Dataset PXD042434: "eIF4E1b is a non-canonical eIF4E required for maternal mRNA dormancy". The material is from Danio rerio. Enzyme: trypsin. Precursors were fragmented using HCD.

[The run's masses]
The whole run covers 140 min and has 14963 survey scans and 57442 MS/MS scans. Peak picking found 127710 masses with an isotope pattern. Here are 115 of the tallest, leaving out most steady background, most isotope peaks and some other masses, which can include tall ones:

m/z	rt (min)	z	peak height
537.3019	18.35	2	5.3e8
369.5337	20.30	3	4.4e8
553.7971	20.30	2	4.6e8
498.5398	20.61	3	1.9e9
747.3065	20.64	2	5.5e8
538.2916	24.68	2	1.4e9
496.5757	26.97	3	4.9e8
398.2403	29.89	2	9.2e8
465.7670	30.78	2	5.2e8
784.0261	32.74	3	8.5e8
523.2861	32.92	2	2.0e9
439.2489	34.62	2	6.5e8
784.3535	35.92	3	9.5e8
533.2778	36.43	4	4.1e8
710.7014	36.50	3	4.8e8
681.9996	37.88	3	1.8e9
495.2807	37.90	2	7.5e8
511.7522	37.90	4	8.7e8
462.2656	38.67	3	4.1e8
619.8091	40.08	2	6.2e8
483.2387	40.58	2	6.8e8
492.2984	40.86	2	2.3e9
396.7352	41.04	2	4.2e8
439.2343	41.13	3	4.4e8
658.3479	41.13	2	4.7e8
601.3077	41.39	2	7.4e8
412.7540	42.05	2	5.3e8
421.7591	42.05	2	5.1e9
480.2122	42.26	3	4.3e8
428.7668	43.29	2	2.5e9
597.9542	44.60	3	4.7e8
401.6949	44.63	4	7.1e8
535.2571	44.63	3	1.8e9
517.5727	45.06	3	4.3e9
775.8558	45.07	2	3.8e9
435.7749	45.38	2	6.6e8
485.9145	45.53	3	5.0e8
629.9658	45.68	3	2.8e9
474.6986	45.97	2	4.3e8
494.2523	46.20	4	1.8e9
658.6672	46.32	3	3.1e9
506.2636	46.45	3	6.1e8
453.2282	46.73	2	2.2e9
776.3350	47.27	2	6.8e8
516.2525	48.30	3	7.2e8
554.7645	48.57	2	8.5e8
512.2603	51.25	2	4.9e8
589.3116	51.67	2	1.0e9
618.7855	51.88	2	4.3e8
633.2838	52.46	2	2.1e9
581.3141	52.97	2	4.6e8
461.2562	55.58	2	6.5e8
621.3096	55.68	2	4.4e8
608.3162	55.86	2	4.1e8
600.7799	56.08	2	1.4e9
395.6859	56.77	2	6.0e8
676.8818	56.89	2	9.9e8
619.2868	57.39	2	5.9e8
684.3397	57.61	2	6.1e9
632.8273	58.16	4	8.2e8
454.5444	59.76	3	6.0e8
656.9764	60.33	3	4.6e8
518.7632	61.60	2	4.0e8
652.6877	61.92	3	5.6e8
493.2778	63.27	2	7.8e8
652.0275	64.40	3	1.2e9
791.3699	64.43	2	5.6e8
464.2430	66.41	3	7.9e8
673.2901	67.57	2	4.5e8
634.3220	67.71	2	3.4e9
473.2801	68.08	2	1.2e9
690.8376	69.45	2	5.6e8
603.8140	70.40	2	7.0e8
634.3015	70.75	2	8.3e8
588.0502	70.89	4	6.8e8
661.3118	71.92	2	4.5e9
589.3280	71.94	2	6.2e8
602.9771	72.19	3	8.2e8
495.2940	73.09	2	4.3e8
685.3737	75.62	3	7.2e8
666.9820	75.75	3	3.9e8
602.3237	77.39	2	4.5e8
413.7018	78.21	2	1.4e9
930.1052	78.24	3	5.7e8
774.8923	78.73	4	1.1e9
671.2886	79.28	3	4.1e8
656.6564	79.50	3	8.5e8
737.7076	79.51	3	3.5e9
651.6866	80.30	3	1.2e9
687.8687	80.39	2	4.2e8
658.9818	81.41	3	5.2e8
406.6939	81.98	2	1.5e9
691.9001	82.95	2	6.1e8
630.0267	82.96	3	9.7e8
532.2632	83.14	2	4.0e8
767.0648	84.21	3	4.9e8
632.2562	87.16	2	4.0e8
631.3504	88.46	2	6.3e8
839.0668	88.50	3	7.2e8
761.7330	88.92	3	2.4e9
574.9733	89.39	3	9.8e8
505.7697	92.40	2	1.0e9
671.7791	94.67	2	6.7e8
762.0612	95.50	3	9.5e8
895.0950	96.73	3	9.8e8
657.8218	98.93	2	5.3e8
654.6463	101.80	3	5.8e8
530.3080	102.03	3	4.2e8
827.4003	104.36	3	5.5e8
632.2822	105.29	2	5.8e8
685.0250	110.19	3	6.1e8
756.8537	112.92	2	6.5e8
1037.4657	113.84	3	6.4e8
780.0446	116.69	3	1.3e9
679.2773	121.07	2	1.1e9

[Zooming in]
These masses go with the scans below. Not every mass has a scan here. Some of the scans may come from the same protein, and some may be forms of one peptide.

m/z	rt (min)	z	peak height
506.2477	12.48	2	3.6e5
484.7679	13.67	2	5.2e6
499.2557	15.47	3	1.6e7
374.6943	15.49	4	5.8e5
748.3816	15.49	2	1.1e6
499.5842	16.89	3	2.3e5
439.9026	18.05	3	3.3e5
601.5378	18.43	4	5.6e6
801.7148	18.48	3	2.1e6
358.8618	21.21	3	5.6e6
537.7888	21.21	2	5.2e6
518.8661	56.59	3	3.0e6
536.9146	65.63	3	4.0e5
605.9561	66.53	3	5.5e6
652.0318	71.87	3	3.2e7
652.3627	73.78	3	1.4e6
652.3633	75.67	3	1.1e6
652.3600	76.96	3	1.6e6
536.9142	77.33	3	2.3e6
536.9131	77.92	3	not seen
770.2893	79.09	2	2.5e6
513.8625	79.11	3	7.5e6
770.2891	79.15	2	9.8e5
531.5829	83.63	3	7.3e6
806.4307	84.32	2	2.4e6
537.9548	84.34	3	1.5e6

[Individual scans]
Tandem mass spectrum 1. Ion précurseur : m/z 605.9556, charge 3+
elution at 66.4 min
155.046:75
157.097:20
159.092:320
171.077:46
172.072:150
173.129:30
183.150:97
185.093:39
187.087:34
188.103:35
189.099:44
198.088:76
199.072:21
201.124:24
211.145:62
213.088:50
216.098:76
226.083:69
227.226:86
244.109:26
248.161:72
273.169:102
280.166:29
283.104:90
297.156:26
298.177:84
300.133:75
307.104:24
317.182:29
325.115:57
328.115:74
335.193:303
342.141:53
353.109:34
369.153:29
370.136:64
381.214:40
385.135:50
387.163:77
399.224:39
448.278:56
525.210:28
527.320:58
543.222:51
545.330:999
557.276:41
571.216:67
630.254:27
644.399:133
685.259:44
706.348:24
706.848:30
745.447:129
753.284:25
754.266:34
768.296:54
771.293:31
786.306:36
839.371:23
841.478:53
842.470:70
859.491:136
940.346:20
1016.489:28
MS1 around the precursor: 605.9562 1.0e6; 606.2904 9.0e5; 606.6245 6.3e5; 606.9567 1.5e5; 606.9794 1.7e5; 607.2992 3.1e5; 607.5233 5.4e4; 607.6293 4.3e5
Shortlist:
1. GNQSPDDGWNTVPISTK (prob. 0.99)
Explained peaks:
- 155.046: b2-17
- 157.097: int(SP-28)
- 172.072: b2
- 173.129: int(TV-28)
- 183.150: int(PI-28)
- 185.093: int(SP)
- 188.103: int(QS-28)
- 198.088: int(QS-18)
- 201.124: int(TV)
- 211.145: int(PI)
- 213.088: int(PD)
- 216.098: int(QS)
- 244.109: int(GW)
- 248.161: y2
- 273.169: y5^2
- 280.166: int(TVP-18)
- 283.104: b3-17
- 298.177: int(TVP)
- 300.133: b3
- 317.182: y3-18
- 328.115: int(PDD)
- 335.193: y3
- 369.153: b4-18
- 370.136: b4-17
- 385.135: int(PDDG)
- 387.163: b4
- 399.224: int(PIST)
- 448.278: y4
- 527.320: y5-18
- 545.330: y5
- 571.216: int(PDDGW)
- 644.399: y6
- 685.259: int(PDDGWN)
- 706.348: y13-18^2
- 706.848: y13-18^2+i
- 745.447: y7
- 753.284: b8-18
- 754.266: b8-17
- 771.293: b8
- 841.478: y8-18
- 842.470: y8-17
- 859.491: y8
- 940.346: b9-17

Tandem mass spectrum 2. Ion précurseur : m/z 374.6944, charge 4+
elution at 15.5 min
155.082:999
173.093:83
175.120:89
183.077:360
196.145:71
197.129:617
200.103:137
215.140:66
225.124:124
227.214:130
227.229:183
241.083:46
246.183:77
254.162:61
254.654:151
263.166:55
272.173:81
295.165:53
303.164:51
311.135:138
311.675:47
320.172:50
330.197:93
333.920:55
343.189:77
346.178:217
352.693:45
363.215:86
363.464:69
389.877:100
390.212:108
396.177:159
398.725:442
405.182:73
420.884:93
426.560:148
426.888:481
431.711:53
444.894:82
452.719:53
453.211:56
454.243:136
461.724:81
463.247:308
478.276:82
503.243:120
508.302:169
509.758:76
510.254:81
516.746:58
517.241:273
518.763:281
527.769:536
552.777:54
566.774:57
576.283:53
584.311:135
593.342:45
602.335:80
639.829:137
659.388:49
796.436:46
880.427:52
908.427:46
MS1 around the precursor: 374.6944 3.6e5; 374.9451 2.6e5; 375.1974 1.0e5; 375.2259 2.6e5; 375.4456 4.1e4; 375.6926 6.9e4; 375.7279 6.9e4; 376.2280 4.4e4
Shortlist:
1. EAQLEEHREQVK (prob. 0.99)
Explained peaks:
- 173.093: a2
- 183.077: b2-18
- 246.183: y2
- 311.135: b3-18
- 330.197: y5^2
- 389.877: y9^3
- 390.212: y6-17^2
- 398.725: y6^2
- 454.243: y7-18^2
- 463.247: y7^2
- 518.763: y8-18^2
- 527.769: y8^2
- 584.311: y9^2
- 639.829: y10-17^2
- 659.388: y5
- 796.436: y6

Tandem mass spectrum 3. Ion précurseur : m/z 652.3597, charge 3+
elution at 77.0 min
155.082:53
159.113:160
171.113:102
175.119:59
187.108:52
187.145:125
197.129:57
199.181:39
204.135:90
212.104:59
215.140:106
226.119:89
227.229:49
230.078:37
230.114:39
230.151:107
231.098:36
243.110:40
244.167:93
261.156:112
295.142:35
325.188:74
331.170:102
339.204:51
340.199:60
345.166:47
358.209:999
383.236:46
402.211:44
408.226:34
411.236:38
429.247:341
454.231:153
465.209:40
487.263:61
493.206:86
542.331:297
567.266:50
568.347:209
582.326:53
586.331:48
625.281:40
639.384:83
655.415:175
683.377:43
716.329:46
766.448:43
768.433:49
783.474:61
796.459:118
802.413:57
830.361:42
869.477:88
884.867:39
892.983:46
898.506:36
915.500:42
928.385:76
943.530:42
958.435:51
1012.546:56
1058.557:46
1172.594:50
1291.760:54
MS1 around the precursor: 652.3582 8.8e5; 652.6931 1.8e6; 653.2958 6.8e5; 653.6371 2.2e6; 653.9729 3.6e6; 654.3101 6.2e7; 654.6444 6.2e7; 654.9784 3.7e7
Shortlist:
1. ITKPGALDFNN(+0.98)QLLAPGGK (prob. 0.70)
2. ITKPGALDFN(+0.98)NQLLAPGGK (prob. 0.25)
Explained peaks (best match):
- 155.082: int(PG)
- 187.108: y2-17
- 187.145: a2
- 197.129: b2-18
- 204.135: y2
- 212.104: int(PGG)
- 215.140: b2
- 226.119: int(PGA)
- 230.078: int(NN(+0.98))
- 230.151: int(TK)
- 261.156: y3
- 339.204: int(PGAL)
- 340.199: y4-18
- 358.209: y4
- 429.247: y5
- 454.231: int(PGALD)
- 542.331: y6
- 568.347: b6
- 655.415: y7
- 766.448: y8-17
- 783.474: y8
- 796.459: b8
- 898.506: y9
- 943.530: b9
- 1012.546: y10
- 1172.594: b11

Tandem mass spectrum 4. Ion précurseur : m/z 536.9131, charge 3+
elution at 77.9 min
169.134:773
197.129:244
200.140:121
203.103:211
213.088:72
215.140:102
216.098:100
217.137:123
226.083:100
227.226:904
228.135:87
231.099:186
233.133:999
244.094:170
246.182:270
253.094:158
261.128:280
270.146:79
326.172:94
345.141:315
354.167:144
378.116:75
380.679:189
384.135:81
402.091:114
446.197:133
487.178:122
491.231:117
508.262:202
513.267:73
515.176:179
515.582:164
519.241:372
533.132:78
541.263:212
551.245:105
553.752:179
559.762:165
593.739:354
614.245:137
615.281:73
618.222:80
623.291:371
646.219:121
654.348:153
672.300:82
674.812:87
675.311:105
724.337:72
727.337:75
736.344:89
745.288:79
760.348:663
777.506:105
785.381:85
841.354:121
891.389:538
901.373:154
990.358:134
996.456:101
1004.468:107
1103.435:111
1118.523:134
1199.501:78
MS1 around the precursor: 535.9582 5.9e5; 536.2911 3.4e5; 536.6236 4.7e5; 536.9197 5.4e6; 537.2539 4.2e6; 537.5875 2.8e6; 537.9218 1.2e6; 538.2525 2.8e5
Shortlist:
1. M[+15.9949]LTENIMHDC[+45.9877]IVK (prob. 0.90)
Explained peaks:
- 197.129: b2-64
- 233.133: a2
- 246.182: y2
- 261.128: b2
- 345.141: int(TEN)
- 378.116: int(DC[+45.9877]I)
- 380.679: y6^2
- 384.135: int(MHD)
- 402.091: int(HDC[+45.9877])
- 446.197: y7^2
- 491.231: y4-17
- 508.262: y4
- 515.176: int(HDC[+45.9877]I)
- 515.582: prec-64^3
- 533.132: int(MHDC[+45.9877])
- 541.263: b5-64
- 551.245: b9^2
- 559.762: y9^2
- 615.281: y10-18^2
- 623.291: y5
- 654.348: b6-64
- 674.812: y11^2
- 675.311: y11^2+i
- 760.348: y6
- 891.389: y7
- 1004.468: y8
- 1118.523: y9

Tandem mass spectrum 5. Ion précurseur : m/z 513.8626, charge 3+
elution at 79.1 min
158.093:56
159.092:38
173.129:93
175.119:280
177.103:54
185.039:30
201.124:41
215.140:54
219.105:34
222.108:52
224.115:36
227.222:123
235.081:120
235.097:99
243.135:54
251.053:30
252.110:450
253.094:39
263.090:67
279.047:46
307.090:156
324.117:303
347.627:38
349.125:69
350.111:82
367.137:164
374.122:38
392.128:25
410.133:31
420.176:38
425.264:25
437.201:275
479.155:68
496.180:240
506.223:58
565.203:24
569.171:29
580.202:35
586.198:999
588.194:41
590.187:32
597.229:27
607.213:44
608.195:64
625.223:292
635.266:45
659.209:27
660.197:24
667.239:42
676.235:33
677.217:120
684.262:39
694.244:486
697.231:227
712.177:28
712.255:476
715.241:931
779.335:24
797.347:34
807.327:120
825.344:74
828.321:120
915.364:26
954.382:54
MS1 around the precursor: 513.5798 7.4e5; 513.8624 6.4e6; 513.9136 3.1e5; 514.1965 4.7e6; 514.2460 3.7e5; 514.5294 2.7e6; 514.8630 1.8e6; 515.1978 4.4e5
Shortlist:
1. NHDEESLEC[+45.9877]LC[+45.9877]R (prob. 0.90)
Explained peaks:
- 158.093: y1-17
- 173.129: int(SL-28)
- 175.119: y1
- 201.124: int(SL)
- 215.140: int(LE-28)
- 219.105: y3^2
- 224.115: a2
- 235.081: b2-17
- 243.135: int(LE)
- 251.053: int(EC[+45.9877]-28)
- 252.110: b2
- 253.094: int(HD)
- 263.090: int(C[+45.9877]L)
- 279.047: int(EC[+45.9877])
- 307.090: y2-17
- 324.117: y2
- 347.627: b6-18^2
- 349.125: b3-18
- 350.111: b3-17
- 367.137: b3
- 374.122: int(DEE)
- 420.176: y3-17
- 437.201: y3
- 479.155: b4-17
- 496.180: b4
- 569.171: y4-17
- 586.198: y4
- 597.229: a5
- 607.213: b5-18
- 608.195: b5-17
- 625.223: b5
- 684.262: a6
- 694.244: b6-18
- 697.231: y5-18
- 712.255: b6
- 715.241: y5
- 797.347: a7
- 807.327: b7-18
- 825.344: b7
- 828.321: y6
- 915.364: y7
- 954.382: b8

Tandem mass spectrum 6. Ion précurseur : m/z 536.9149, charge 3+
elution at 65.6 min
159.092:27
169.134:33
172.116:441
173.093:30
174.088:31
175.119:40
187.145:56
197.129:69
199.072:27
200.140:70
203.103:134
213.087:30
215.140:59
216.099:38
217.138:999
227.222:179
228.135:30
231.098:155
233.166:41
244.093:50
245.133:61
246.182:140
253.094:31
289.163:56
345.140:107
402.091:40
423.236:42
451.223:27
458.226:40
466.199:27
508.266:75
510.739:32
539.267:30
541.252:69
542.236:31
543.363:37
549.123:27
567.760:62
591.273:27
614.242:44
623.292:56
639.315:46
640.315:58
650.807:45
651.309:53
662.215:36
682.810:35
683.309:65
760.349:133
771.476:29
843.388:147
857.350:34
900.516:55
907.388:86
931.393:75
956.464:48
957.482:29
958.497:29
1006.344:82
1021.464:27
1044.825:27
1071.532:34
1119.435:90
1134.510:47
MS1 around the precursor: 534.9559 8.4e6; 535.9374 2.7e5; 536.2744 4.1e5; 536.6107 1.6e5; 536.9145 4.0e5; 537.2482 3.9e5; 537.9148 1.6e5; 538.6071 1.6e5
Same precursor as scan 4, but 12 min earlier. A modification may sit on another residue here, which would move the fragments between the two sites. Recurring here: that scan's y2, y4, y5 and y6.
Shortlist:
1. MLTENIM[+15.9949]HDC[+45.9877]IVK (prob. 0.90)
Explained peaks:
- 217.138: a2
- 245.133: b2
- 246.182: y2
- 345.140: int(TEN)
- 402.091: int(HDC[+45.9877])
- 458.226: int(LTEN)
- 508.266: y4
- 510.739: y8^2
- 542.236: b9-18^2
- 549.123: int(M[+15.9949]HDC[+45.9877])
- 567.760: y9^2
- 623.292: y5
- 650.807: y11-64^2
- 651.309: y11-64^2+i
- 682.810: y11^2
- 760.349: y6
- 843.388: y7-64
- 907.388: y7
- 1134.510: y9

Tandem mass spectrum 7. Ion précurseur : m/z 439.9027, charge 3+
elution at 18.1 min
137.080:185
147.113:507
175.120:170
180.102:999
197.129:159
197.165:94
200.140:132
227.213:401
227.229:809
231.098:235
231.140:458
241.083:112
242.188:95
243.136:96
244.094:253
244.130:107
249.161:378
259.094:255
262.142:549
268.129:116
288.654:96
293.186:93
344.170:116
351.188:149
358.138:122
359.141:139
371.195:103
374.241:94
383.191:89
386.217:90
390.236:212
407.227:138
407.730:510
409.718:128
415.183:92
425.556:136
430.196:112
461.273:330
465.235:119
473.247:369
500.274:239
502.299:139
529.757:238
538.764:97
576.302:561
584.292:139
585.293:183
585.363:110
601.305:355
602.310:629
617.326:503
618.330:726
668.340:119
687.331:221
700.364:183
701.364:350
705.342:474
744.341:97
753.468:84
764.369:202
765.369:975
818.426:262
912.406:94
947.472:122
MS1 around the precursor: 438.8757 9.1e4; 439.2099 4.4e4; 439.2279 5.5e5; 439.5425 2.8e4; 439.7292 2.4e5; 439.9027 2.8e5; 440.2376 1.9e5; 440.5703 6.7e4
Shortlist:
1. LKEELEDAKDK (prob. 0.99)
Explained peaks:
- 147.113: y1
- 231.140: y4^2
- 242.188: b2
- 244.130: y2-18
- 262.142: y2
- 288.654: y5^2
- 344.170: y6-18^2
- 390.236: y3
- 409.718: y7^2
- 430.196: int(DAKD)
- 461.273: y4
- 465.235: y8-18^2
- 500.274: b4
- 529.757: y9-18^2
- 538.764: y9^2
- 576.302: y5
- 687.331: y6-18
- 705.342: y6
- 818.426: y7
- 947.472: y8

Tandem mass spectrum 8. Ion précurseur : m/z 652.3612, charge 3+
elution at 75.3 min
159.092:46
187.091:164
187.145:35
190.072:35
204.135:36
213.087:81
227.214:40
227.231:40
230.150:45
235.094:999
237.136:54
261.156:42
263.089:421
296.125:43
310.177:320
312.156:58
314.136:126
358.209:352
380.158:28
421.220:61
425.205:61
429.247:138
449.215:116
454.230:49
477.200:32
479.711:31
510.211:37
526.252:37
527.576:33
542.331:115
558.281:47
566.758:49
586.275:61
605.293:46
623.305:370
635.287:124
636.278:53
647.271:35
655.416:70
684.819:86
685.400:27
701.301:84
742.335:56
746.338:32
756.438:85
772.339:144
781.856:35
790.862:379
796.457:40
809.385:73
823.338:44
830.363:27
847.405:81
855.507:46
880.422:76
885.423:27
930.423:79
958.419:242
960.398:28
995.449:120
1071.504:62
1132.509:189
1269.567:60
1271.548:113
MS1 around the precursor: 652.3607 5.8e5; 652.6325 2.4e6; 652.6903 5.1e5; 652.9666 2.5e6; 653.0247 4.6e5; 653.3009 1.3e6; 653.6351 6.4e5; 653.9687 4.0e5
Shortlist:
1. ITKPGALDFN(+0.98)NQLLAPGGK (prob. 0.35)
2. ITKPGALDFNN(+0.98)QLLAPGGK (prob. 0.35)
3. ITKPGALDFNNQ(+0.98)LLAPGGK (prob. 0.20)
Explained peaks (best match):
- 187.145: a2
- 204.135: y2
- 261.156: y3
- 358.209: y4
- 429.247: y5
- 542.331: y6
- 655.416: y7
- 796.457: b8

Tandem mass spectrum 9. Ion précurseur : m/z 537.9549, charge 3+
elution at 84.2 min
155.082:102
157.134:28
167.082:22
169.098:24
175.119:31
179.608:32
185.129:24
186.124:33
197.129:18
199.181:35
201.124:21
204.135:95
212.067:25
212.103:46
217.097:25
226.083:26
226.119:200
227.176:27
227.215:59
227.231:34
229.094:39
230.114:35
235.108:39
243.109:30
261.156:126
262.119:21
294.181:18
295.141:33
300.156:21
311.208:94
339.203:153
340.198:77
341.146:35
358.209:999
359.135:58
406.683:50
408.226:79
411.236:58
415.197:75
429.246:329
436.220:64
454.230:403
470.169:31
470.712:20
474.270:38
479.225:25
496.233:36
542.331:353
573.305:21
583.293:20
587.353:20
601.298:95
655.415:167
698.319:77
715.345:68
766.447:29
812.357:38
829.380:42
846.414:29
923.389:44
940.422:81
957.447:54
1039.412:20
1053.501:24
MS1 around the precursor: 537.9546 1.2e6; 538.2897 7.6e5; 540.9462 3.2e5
Shortlist:
1. PGALDFNNQLLAPGGK (prob. 0.99)
Explained peaks:
- 155.082: b2
- 157.134: int(AL-28)
- 169.098: int(AP)
- 179.608: y4^2
- 185.129: int(AL)
- 186.124: y2-18
- 199.181: int(LL-28)
- 204.135: y2
- 212.103: int(PGG)
- 226.119: b3
- 227.176: int(LL)
- 229.094: int(NN)
- 243.109: int(NQ)
- 261.156: y3
- 262.119: int(FN)
- 300.156: int(ALD)
- 311.208: a4
- 339.203: b4
- 340.198: y4-18
- 358.209: y4
- 429.246: y5
- 436.220: b5-18
- 454.230: b5
- 542.331: y6
- 573.305: a6
- 583.293: b6-18
- 601.298: b6
- 655.415: y7
- 698.319: b7-17
- 715.345: b7
- 766.447: y8-17
- 812.357: b8-17
- 829.380: b8
- 940.422: b9-17
- 957.447: b9
- 1053.501: b10-17

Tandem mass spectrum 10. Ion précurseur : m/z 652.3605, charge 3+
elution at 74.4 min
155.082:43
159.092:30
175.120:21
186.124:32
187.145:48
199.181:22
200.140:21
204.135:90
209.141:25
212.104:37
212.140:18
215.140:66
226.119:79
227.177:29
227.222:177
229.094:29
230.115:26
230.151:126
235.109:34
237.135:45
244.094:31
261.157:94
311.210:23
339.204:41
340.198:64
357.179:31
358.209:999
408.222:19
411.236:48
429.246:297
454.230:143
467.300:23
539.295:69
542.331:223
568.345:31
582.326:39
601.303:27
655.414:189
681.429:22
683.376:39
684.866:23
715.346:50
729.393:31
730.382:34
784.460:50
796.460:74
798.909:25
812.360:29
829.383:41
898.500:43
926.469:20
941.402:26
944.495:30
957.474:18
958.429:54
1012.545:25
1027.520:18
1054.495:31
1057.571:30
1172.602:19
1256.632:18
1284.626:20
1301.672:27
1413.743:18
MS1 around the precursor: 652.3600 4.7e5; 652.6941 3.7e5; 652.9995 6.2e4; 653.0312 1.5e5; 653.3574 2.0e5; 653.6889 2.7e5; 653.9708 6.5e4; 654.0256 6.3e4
Relative to scan 9, this peptide measures about 343.22 Da heavier. Recurring here: that scan's y2, y3, y4, y5, y6 and y7.
Shortlist:
1. ITKPGALDFNNQ(+0.98)LLAPGGK (prob. 0.60)
2. ITKPGALDFNN(+0.98)QLLAPGGK (prob. 0.35)
Explained peaks (best match):
- 155.082: int(PG)
- 186.124: y2-18
- 187.145: a2
- 199.181: int(LL-28)
- 204.135: y2
- 212.104: int(PGG)
- 212.140: int(TK-18)
- 215.140: b2
- 226.119: int(PGA)
- 227.177: int(LL)
- 229.094: int(NN)
- 230.151: int(TK)
- 244.094: int(NQ(+0.98))
- 261.157: y3
- 339.204: int(PGAL)
- 340.198: y4-18
- 357.179: int(NQ(+0.98)L)
- 358.209: y4
- 429.246: y5
- 454.230: int(PGALD)
- 542.331: y6
- 568.345: b6
- 601.303: int(PGALDF)
- 655.414: y7
- 681.429: b7
- 784.460: y8
- 796.460: b8
- 898.500: y9
- 1012.545: y10
- 1057.571: b10
- 1256.632: y12-18
- 1413.743: b13

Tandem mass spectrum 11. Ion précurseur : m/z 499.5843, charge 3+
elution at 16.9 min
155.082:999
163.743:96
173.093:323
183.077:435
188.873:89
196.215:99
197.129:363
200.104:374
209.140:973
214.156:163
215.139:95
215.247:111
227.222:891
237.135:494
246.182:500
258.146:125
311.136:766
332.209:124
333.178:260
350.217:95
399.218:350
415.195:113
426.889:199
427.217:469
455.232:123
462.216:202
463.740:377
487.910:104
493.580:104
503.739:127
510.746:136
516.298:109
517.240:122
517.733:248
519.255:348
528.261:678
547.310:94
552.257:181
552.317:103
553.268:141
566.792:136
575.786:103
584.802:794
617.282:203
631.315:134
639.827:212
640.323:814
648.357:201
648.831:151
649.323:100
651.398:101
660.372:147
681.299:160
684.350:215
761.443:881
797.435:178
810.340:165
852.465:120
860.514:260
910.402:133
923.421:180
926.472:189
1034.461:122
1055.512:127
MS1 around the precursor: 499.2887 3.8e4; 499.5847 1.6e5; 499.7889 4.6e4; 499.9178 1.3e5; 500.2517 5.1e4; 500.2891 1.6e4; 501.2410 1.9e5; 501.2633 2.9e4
Relative to scan 2, the neutral mass is about 0.98 Da heavier. Shared peaks include scan 2's y2. Shifted by that mass, divided by the ion's charge: that scan's y5 to 660.372, y6 to 797.435, y6^2 to 399.218, y7^2 to 463.740, y8^2 to 528.261.
Shortlist:
1. EAQLEEHREQ(+0.98)VK (prob. 0.95)
Explained peaks:
- 173.093: a2
- 183.077: b2-18
- 200.104: int(AQ)
- 246.182: y2
- 311.136: b3-18
- 399.218: y6^2
- 415.195: int(REQ(+0.98))
- 455.232: y7-17^2
- 463.740: y7^2
- 493.580: prec-18^3
- 519.255: y8-18^2
- 528.261: y8^2
- 552.257: int(EEHR)
- 553.268: b5-18
- 584.802: y9^2
- 617.282: b10-18^2
- 639.827: y10-18^2
- 640.323: y10-17^2
- 648.831: y10^2
- 660.372: y5
- 684.350: y11^2
- 797.435: y6
- 926.472: y7
- 1055.512: y8

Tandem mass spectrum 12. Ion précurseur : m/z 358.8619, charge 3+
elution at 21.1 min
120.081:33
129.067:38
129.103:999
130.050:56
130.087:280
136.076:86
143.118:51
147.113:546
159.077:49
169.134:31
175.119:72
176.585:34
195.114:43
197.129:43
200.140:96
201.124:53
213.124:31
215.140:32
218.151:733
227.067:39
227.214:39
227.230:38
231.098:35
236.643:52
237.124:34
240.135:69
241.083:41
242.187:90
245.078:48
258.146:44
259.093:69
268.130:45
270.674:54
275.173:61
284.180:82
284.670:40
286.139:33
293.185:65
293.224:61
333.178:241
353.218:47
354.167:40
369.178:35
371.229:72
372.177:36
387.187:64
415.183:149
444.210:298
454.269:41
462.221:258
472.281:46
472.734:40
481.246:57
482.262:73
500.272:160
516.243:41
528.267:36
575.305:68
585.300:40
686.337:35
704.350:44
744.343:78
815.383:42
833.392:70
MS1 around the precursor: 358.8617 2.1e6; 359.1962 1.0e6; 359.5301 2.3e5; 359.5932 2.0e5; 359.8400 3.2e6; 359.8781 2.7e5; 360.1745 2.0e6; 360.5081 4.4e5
Compared with scan 7, the neutral mass is about 243.12 Da lighter. Recurring here: scan 7's b2, b4 and y1. Shifted by that mass: scan 7's y4 to 218.151 (y2 here), y5 to 333.178 (y3 here), y6 to 462.221 (y4 here), y7 to 575.305 (y5 here), y8 to 704.350 (y6 here).
Shortlist:
1. LKEELEDAK (prob. 0.99)
Explained peaks:
- 129.103: y1-18
- 130.087: y1-17
- 147.113: y1
- 200.140: y2-18
- 201.124: y2-17
- 218.151: y2
- 227.067: int(ED-18)
- 231.098: int(EE-28)
- 240.135: int(KE-18)
- 241.083: int(EE-18)
- 242.187: b2
- 245.078: int(ED)
- 258.146: int(KE)
- 259.093: int(EE)
- 333.178: y3
- 353.218: b3-18
- 354.167: int(EEL-18)
- 369.178: int(KEE-18)
- 371.229: b3
- 372.177: int(EEL)
- 387.187: int(KEE)
- 444.210: y4-18
- 462.221: y4
- 472.281: a4
- 472.734: y8-17^2
- 481.246: y8^2
- 482.262: b4-18
- 500.272: b4
- 575.305: y5
- 686.337: y6-18
- 704.350: y6
- 815.383: y7-18
- 833.392: y7

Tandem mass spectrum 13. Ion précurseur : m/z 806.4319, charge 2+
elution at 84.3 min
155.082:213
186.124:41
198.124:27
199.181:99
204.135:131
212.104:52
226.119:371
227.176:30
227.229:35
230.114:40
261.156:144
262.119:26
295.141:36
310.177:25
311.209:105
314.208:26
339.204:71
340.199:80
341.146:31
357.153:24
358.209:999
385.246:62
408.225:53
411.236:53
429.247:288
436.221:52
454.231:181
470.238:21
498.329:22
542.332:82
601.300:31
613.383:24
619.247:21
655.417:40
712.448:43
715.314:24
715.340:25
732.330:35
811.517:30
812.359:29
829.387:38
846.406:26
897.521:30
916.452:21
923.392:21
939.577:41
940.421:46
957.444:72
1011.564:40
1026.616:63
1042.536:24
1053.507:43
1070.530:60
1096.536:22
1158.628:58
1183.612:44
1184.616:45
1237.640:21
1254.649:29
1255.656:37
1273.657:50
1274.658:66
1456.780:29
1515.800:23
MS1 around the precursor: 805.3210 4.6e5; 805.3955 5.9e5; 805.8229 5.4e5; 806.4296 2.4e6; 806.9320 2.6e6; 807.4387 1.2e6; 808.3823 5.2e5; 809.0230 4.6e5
Same neutral mass as scan 9, at another charge and at about the same time. Recurring here: scan 9's b8, b9, y2, y3, y4, y5, y6 and y7.
Shortlist:
1. PGALDFNNQLLAPGGK (prob. 0.99)
Explained peaks:
- 155.082: b2
- 186.124: y2-18
- 198.124: a3
- 199.181: int(LL-28)
- 204.135: y2
- 212.104: int(PGG)
- 226.119: b3
- 227.176: int(LL)
- 261.156: y3
- 262.119: int(FN)
- 311.209: a4
- 339.204: b4
- 340.199: y4-18
- 357.153: int(NNQ)
- 358.209: y4
- 429.247: y5
- 436.221: b5-18
- 454.231: b5
- 470.238: int(NNQL)
- 542.332: y6
- 601.300: b6
- 655.417: y7
- 715.340: b7
- 812.359: b8-17
- 829.387: b8
- 897.521: y9
- 940.421: b9-17
- 957.444: b9
- 1011.564: y10
- 1042.536: a10
- 1053.507: b10-17
- 1070.530: b10
- 1158.628: y11
- 1183.612: b11
- 1184.616: b11+i
- 1254.649: b12
- 1255.656: y12-18
- 1273.657: y12
- 1274.658: y12+i

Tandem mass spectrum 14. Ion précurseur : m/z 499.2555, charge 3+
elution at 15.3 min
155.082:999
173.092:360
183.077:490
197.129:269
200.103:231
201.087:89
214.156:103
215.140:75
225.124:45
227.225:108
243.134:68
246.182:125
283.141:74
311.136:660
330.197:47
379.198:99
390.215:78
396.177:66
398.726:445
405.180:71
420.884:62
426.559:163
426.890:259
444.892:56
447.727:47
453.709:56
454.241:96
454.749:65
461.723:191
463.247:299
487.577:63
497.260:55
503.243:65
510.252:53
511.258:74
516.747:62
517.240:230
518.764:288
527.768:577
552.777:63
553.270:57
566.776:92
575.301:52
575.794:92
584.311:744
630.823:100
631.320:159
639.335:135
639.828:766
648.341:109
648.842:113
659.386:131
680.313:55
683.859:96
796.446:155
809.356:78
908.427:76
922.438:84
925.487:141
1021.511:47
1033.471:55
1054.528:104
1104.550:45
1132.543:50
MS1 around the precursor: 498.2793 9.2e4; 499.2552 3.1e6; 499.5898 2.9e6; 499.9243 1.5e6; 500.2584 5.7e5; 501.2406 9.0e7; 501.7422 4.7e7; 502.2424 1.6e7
Same neutral mass as scan 2, in a different charge state and at about the same time. Shared peaks include scan 2's y2, y5, y5^2, y6, y6^2, y7^2, y8^2 and y9^2.
Shortlist:
1. EAQLEEHREQVK (prob. 0.99)
Explained peaks:
- 173.092: a2
- 183.077: b2-18
- 200.103: int(AQ)
- 201.087: b2
- 215.140: int(LE-28)
- 225.124: int(LE-18)
- 243.134: int(LE)
- 246.182: y2
- 311.136: b3-18
- 330.197: y5^2
- 390.215: y6-17^2
- 398.726: y6^2
- 454.241: y7-18^2
- 463.247: y7^2
- 518.764: y8-18^2
- 527.768: y8^2
- 575.301: y9-18^2
- 575.794: y9-17^2
- 584.311: y9^2
- 639.335: y10-18^2
- 639.828: y10-17^2
- 648.341: y10^2
- 648.842: y10^2+i
- 659.386: y5
- 683.859: y11^2
- 796.446: y6
- 925.487: y7
- 1054.528: y8

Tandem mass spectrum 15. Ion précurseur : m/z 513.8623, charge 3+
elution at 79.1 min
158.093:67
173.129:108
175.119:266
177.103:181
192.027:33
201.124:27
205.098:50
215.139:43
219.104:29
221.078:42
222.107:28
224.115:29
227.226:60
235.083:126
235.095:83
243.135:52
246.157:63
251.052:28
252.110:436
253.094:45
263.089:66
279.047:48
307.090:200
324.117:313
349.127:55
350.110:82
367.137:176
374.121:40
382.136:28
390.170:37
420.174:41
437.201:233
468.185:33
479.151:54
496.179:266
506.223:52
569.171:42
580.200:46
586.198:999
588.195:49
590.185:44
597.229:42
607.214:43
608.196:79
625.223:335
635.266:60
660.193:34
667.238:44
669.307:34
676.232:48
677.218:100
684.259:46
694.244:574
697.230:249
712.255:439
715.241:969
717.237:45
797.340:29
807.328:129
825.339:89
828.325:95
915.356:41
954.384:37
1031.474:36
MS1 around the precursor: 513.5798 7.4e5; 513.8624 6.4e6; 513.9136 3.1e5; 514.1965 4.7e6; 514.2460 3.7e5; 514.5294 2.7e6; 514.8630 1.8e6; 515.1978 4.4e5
The same precursor as scan 5 and at about the same time. The peaks in common include that scan's y1, y2, y3, y3^2, y4, y5, y6 and y7.
Shortlist:
1. NHDEESLEC[+45.9877]LC[+45.9877]R (prob. 0.90)
Explained peaks:
- 158.093: y1-17
- 173.129: int(SL-28)
- 175.119: y1
- 201.124: int(SL)
- 215.139: int(LE-28)
- 219.104: y3^2
- 224.115: a2
- 235.083: b2-17
- 235.095: int(C[+45.9877]L-28)
- 243.135: int(LE)
- 251.052: int(EC[+45.9877]-28)
- 252.110: b2
- 253.094: int(HD)
- 263.089: int(C[+45.9877]L)
- 279.047: int(EC[+45.9877])
- 307.090: y2-17
- 324.117: y2
- 349.127: b3-18
- 350.110: b3-17
- 367.137: b3
- 374.121: int(DEE)
- 382.136: int(HDE)
- 420.174: y3-17
- 437.201: y3
- 468.185: a4
- 479.151: b4-17
- 496.179: b4
- 569.171: y4-17
- 586.198: y4
- 597.229: a5
- 607.214: b5-18
- 608.196: b5-17
- 625.223: b5
- 684.259: a6
- 694.244: b6-18
- 697.230: y5-18
- 712.255: b6
- 715.241: y5
- 797.340: a7
- 807.328: b7-18
- 825.339: b7
- 828.325: y6
- 915.356: y7
- 954.384: b8

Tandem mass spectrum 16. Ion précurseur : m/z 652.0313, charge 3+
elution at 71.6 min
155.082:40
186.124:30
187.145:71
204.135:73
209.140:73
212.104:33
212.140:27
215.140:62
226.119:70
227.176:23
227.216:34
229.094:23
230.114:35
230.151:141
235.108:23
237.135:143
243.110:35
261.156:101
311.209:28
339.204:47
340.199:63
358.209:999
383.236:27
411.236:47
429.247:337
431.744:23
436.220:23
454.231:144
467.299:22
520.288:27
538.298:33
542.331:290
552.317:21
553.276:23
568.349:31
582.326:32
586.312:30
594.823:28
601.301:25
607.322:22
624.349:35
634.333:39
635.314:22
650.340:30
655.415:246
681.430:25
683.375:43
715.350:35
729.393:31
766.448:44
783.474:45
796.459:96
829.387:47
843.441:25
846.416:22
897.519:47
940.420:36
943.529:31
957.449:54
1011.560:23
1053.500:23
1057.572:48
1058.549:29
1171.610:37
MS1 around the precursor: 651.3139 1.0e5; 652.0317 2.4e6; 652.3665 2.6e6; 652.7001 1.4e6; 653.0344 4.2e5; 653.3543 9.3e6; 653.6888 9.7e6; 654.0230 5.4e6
Compared with scan 13, the neutral mass is about 342.22 Da heavier. Shared peaks include that scan's y2, y3, y4, y5, y6, y7, y9 and y10. Moved by the same mass: scan 13's b3 to 568.349 (b6 here), b4 to 681.430 (b7 here), b5 to 796.459 (b8 here), b6 to 943.529 (b9 here), b7 to 1057.572 (b10 here).
Shortlist:
1. ITKPGALDFNNQLLAPGGK (prob. 0.99)
Explained peaks:
- 155.082: int(PG)
- 186.124: y2-18
- 187.145: a2
- 204.135: y2
- 212.104: int(PGG)
- 212.140: int(TK-18)
- 215.140: b2
- 226.119: int(PGA)
- 227.176: int(LL)
- 229.094: int(NN)
- 230.151: int(TK)
- 243.110: int(NQ)
- 261.156: y3
- 339.204: int(PGAL)
- 340.199: y4-18
- 358.209: y4
- 429.247: y5
- 454.231: int(PGALD)
- 520.288: b10-18^2
- 542.331: y6
- 568.349: b6
- 586.312: b11^2
- 601.301: int(PGALDF)
- 650.340: b12^2
- 655.415: y7
- 681.430: b7
- 729.393: y14^2
- 766.448: y8-17
- 783.474: y8
- 796.459: b8
- 897.519: y9
- 943.529: b9
- 1011.560: y10
- 1057.572: b10
- 1171.610: b11

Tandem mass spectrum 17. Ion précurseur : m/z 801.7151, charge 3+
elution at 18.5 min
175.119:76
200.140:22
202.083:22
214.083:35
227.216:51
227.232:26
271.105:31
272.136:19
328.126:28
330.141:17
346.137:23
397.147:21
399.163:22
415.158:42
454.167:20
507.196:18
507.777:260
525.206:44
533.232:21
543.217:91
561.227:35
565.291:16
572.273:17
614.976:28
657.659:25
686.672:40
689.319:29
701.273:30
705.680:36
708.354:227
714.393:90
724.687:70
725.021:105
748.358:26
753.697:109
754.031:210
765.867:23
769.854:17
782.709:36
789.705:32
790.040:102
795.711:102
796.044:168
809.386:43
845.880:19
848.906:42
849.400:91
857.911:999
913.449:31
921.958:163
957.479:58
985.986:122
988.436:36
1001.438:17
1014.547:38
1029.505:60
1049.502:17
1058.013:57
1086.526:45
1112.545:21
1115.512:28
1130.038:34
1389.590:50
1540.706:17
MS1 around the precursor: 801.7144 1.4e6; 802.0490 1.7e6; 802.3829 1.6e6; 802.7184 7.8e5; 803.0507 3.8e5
Shortlist:
1. GSSGGSGAKPSDSAQDSGRPNTLNR (prob. 0.99)
Explained peaks:
- 175.119: y1
- 200.140: int(AK)
- 202.083: int(SGG)
- 214.083: b3-18
- 271.105: b4-18
- 272.136: y2-17
- 328.126: b5-18
- 346.137: b5
- 415.158: b6-18
- 507.777: y9^2
- 533.232: a8
- 543.217: b8-18
- 561.227: b8
- 565.291: y10^2
- 689.319: b9
- 708.354: y13^2
- 714.393: y6
- 724.687: y22^3
- 725.021: y22^3+i
- 753.697: y23^3
- 754.031: y23^3+i
- 765.867: y14^2
- 782.709: y24^3
- 795.711: prec-18^3
- 796.044: prec-17^3
- 809.386: y15^2
- 848.906: y16-18^2
- 849.400: y16-17^2
- 857.911: y16^2
- 913.449: y17-17^2
- 921.958: y17^2
- 957.479: y18^2
- 985.986: y19^2
- 988.436: b12
- 1014.547: y9
- 1029.505: y20^2
- 1049.502: y21-17^2
- 1058.013: y21^2
- 1086.526: y22^2
- 1112.545: y10-17
- 1130.038: y23^2
- 1389.590: b16

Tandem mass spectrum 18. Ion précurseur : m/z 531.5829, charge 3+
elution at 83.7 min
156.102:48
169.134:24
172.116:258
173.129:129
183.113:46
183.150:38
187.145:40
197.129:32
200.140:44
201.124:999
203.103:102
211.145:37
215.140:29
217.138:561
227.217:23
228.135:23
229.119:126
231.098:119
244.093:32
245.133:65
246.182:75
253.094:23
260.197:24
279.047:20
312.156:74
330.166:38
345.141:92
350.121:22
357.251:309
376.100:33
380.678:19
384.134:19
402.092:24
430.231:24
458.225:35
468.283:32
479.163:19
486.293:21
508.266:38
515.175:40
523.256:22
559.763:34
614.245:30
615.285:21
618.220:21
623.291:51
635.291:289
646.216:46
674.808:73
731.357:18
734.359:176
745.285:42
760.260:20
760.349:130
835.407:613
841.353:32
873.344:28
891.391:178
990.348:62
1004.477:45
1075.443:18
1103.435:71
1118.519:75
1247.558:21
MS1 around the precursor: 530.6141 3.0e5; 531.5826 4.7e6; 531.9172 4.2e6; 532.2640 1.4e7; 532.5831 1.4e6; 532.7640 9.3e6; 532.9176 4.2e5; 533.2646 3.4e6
Relative to scan 4, the neutral mass is about 15.99 Da lighter. Shared peaks include that scan's y5, y6, y6^2, y7, y8, y9, y9^2 and y11^2. Moved by the same mass: scan 4's b2 to 245.133.
Shortlist:
1. MLTENIMHDC[+45.9877]IVK (prob. 0.90)
Explained peaks:
- 217.138: a2
- 245.133: b2
- 246.182: y2
- 345.141: int(TEN)
- 380.678: y6^2
- 384.134: int(MHD)
- 402.092: int(HDC[+45.9877])
- 458.225: int(LTEN)
- 508.266: y4
- 515.175: int(HDC[+45.9877]I)
- 559.763: y9^2
- 615.285: y10-18^2
- 623.291: y5
- 674.808: y11^2
- 731.357: y12^2
- 760.349: y6
- 891.391: y7
- 1004.477: y8
- 1118.519: y9
- 1247.558: y10

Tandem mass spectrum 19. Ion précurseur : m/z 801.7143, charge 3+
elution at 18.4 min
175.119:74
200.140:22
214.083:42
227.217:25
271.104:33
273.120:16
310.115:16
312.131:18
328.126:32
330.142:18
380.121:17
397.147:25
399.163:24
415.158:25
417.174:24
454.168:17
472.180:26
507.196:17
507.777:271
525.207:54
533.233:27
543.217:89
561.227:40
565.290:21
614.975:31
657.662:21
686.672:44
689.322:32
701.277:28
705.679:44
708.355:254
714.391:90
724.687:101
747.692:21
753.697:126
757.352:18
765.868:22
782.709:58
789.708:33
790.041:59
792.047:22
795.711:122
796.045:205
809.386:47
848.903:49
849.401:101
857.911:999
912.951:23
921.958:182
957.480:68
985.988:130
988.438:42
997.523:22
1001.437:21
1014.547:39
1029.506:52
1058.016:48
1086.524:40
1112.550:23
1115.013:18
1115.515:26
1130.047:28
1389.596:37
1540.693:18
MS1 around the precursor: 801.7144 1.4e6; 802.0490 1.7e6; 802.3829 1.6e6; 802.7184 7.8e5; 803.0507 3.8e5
Same precursor as scan 17 and at about the same time. The peaks in common include scan 17's y19^2, y20^2, y21^2, y22^2, y22^3, y23^2, y23^3 and y24^3.
Shortlist:
1. GSSGGSGAKPSDSAQDSGRPNTLNR (prob. 0.99)
Explained peaks:
- 175.119: y1
- 200.140: int(AK)
- 214.083: b3-18
- 271.104: b4-18
- 273.120: int(GSGA)
- 328.126: b5-18
- 415.158: b6-18
- 472.180: b7-18
- 507.777: y9^2
- 533.233: a8
- 543.217: b8-18
- 561.227: b8
- 565.290: y10^2
- 689.322: b9
- 708.355: y13^2
- 714.391: y6
- 724.687: y22^3
- 753.697: y23^3
- 757.352: y14-17^2
- 765.868: y14^2
- 782.709: y24^3
- 795.711: prec-18^3
- 796.045: prec-17^3
- 809.386: y15^2
- 848.903: y16-18^2
- 849.401: y16-17^2
- 857.911: y16^2
- 912.951: y17-18^2
- 921.958: y17^2
- 957.480: y18^2
- 985.988: y19^2
- 988.438: b12
- 997.523: y9-17
- 1014.547: y9
- 1029.506: y20^2
- 1058.016: y21^2
- 1086.524: y22^2
- 1112.550: y10-17
- 1115.013: b24^2
- 1115.515: b24^2+i
- 1130.047: y23^2
- 1389.596: b16

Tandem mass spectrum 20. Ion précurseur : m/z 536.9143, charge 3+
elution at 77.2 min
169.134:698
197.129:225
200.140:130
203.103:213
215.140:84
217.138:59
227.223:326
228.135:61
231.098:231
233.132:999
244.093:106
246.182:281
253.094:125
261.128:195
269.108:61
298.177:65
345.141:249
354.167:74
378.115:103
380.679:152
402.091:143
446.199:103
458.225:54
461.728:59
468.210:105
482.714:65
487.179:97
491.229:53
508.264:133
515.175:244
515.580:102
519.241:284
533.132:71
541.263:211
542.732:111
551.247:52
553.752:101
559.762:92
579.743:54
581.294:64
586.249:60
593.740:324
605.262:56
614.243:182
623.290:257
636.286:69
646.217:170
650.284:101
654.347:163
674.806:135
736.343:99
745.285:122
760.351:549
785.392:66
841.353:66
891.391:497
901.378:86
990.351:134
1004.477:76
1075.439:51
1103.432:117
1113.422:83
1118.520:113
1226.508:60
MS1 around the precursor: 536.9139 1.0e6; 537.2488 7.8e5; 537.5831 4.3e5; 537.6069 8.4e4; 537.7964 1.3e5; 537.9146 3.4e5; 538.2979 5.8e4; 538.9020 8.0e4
Same precursor as scan 6, but 12 min later. A modification may sit on another residue here, which would move the fragments between the two sites. The peaks in common include scan 6's y2, y4, y5 and y6.
Shortlist:
1. M[+15.9949]LTENIMHDC[+45.9877]IVK (prob. 0.90)
Explained peaks:
- 197.129: b2-64
- 233.132: a2
- 246.182: y2
- 261.128: b2
- 298.177: b3-64
- 345.141: int(TEN)
- 378.115: int(DC[+45.9877]I)
- 380.679: y6^2
- 402.091: int(HDC[+45.9877])
- 446.199: y7^2
- 458.225: int(LTEN)
- 508.264: y4
- 515.175: int(HDC[+45.9877]I)
- 515.580: prec-64^3
- 533.132: int(MHDC[+45.9877])
- 541.263: b5-64
- 542.732: b9-17^2
- 559.762: y9^2
- 605.262: b5
- 623.290: y5
- 654.347: b6-64
- 674.806: y11^2
- 760.351: y6
- 785.392: b7-64
- 891.391: y7
- 1004.477: y8
- 1118.520: y9

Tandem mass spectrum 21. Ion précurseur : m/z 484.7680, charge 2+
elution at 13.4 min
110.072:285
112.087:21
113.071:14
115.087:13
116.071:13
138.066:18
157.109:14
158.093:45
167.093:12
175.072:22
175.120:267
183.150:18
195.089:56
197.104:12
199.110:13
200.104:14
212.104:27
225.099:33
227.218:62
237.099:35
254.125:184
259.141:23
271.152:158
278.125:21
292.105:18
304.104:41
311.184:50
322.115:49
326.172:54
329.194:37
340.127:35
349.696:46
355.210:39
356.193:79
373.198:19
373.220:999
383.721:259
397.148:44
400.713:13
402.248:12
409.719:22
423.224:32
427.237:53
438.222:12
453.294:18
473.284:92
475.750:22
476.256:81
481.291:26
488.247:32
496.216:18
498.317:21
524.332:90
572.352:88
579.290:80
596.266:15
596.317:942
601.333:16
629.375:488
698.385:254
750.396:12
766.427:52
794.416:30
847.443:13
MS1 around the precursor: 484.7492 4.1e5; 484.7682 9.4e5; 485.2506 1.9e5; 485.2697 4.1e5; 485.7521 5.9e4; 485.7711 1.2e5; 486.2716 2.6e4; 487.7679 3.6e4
Shortlist:
1. NRPIDPTR (prob. 0.99)
Explained peaks:
- 112.087: Imm-R-17
- 157.109: y1-18
- 158.093: y1-17
- 175.120: y1
- 199.110: int(PT)
- 254.125: b2-17
- 259.141: y2-17
- 271.152: b2
- 326.172: int(PID)
- 349.696: y6^2
- 355.210: y3-18
- 356.193: y3-17
- 373.220: y3
- 423.224: int(PIDP)
- 453.294: a4
- 476.256: prec-17^2
- 481.291: b4
- 488.247: y4
- 579.290: b5-17
- 596.317: b5
- 601.333: y5
- 698.385: y6
- 766.427: a7
- 794.416: b7
Probably mixed in: DSHGVAQVR, charge 2, m/z 484.75; its peaks: b3 340.127, b4 397.148, y3 402.248, y4 473.284, b5 496.216, y5 572.352, y6 629.375

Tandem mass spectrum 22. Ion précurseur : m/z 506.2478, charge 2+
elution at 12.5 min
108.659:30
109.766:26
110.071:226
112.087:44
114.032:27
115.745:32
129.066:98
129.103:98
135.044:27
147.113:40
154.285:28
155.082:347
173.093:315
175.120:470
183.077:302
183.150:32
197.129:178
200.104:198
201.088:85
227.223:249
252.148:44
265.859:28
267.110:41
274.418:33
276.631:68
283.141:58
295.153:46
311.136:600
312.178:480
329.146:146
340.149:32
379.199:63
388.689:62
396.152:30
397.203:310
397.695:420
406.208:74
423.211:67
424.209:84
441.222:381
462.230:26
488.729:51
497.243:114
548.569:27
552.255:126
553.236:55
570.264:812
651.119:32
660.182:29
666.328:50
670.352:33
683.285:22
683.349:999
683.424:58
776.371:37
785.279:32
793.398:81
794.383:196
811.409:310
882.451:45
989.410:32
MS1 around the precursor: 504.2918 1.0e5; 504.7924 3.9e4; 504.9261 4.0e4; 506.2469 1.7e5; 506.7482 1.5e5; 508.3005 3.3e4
Compared with scan 14, this peptide measures about 484.26 Da lighter. The peaks in common include that scan's b2. Shifted by that mass, divided by the ion's charge: that scan's y5 to 175.120 (y1 here), y6 to 312.178 (y2 here), y7 to 441.222 (y3 here), y8 to 570.264 (y4 here), y10^2 to 406.208 (y6^2 here).
Shortlist:
1. EAQLEEHR (prob. 0.99)
Explained peaks:
- 110.071: Imm-H
- 112.087: Imm-R-17
- 173.093: a2
- 175.120: y1
- 183.077: b2-18
- 200.104: int(AQ)
- 201.088: b2
- 267.110: int(EH)
- 276.631: y4-18^2
- 295.153: y2-17
- 311.136: b3-18
- 312.178: y2
- 329.146: b3
- 396.152: int(EEH)
- 397.203: y6-18^2
- 397.695: y6-17^2
- 406.208: y6^2
- 423.211: y3-18
- 441.222: y3
- 497.243: prec-18^2
- 552.255: y4-18
- 553.236: y4-17
- 570.264: y4
- 666.328: y5-17
- 683.285: b6-17
- 683.349: y5
- 793.398: y6-18
- 794.383: y6-17
- 811.409: y6
- 882.451: y7

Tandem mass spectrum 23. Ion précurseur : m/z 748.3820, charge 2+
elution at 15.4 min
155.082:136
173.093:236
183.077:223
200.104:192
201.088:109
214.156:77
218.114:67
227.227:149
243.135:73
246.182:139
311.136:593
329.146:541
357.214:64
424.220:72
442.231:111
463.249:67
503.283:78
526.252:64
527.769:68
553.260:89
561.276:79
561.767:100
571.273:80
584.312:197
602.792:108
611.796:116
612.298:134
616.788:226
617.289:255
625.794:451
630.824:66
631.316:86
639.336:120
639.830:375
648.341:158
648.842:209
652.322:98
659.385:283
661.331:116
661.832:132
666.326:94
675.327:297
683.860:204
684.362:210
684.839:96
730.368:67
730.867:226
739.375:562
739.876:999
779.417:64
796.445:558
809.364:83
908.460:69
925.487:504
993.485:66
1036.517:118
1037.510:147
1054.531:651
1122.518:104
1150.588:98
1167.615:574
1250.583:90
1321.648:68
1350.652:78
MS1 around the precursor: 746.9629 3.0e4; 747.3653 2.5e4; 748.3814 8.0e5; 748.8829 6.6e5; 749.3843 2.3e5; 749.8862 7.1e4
Same neutral mass as scan 2, in a different charge state and at about the same time. The peaks in common include that scan's y2, y5, y6, y7^2, y8^2 and y9^2.
Shortlist:
1. EAQLEEHREQVK (prob. 0.99)
Explained peaks:
- 173.093: a2
- 183.077: b2-18
- 200.104: int(AQ)
- 201.088: b2
- 243.135: int(LE)
- 246.182: y2
- 311.136: b3-18
- 329.146: b3
- 357.214: y3-17
- 424.220: b4-18
- 442.231: b4
- 463.249: y7^2
- 503.283: y4
- 527.769: y8^2
- 553.260: b5-18
- 561.767: b9^2
- 571.273: b5
- 584.312: y9^2
- 616.788: b10-18^2
- 617.289: b10-18^2+i
- 625.794: b10^2
- 639.336: y10-18^2
- 639.830: y10-17^2
- 648.341: y10^2
- 648.842: y10^2+i
- 659.385: y5
- 666.326: b11-18^2
- 675.327: b11^2
- 683.860: y11^2
- 684.362: y11^2+i
- 739.375: prec-18^2
- 739.876: prec-18^2+i
- 779.417: y6-17
- 796.445: y6
- 908.460: y7-17
- 925.487: y7
- 993.485: b8
- 1036.517: y8-18
- 1037.510: y8-17
- 1054.531: y8
- 1122.518: b9
- 1150.588: y9-17
- 1167.615: y9
- 1250.583: b10

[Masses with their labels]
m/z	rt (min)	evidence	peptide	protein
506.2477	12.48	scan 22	EAQLEEHR	eif4g1b
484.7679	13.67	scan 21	NRPIDPTR	eif4g1b
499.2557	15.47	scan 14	EAQLEEHREQVK	eif4g1b
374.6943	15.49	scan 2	EAQLEEHREQVK	eif4g1b
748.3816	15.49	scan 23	EAQLEEHREQVK	eif4g1b
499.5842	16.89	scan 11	EAQLEEHREQ(+0.98)VK	eif4g1b
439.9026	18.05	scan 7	LKEELEDAKDK	eif4g1b
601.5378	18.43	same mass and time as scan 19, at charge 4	GSSGGSGAKPSDSAQDSGRPNTLNR	eif4g1b
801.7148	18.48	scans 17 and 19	GSSGGSGAKPSDSAQDSGRPNTLNR	eif4g1b
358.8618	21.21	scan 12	LKEELEDAK	eif4g1b
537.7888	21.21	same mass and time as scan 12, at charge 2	LKEELEDAK	eif4g1b
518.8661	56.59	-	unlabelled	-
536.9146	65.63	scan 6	MLTENIM[+15.9949]HDC[+45.9877]IVK	eif4g1b
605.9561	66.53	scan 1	GNQSPDDGWNTVPISTK	eif4g1b
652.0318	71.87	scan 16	ITKPGALDFNNQLLAPGGK	eif4g1b
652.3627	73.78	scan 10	ITKPGALDFNNQ(+0.98)LLAPGGK (site uncertain)	eif4g1b
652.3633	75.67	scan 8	ITKPGALDFN(+0.98)NQLLAPGGK (site uncertain)	eif4g1b
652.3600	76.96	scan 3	ITKPGALDFNN(+0.98)QLLAPGGK (site uncertain)	eif4g1b
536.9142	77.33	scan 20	M[+15.9949]LTENIMHDC[+45.9877]IVK	eif4g1b
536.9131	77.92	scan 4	M[+15.9949]LTENIMHDC[+45.9877]IVK	eif4g1b
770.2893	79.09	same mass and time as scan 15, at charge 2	NHDEESLEC[+45.9877]LC[+45.9877]R	eif4g1b
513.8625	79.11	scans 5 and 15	NHDEESLEC[+45.9877]LC[+45.9877]R	eif4g1b
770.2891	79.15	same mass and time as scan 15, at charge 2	NHDEESLEC[+45.9877]LC[+45.9877]R	eif4g1b
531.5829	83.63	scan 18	MLTENIMHDC[+45.9877]IVK	eif4g1b
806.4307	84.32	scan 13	PGALDFNNQLLAPGGK	eif4g1b
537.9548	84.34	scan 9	PGALDFNNQLLAPGGK	eif4g1b

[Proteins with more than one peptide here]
- Scans 1, 2, 3, 4, 5, 6, 7, 8, 9, 10, 11, 12, 13, 14, 15, 16, 17, 18, 19, 20, 21, 22 and 23: 11 peptides of Eukaryotic translation initiation factor 4 gamma 1-like isoform X1 (eif4g1b, A0AC58HE06). These scans cover residues 941-951, 971-983, 987-998, 1069-1080, 1114-1138, 1142-1160 and 1169-1193 of its 1693 residues.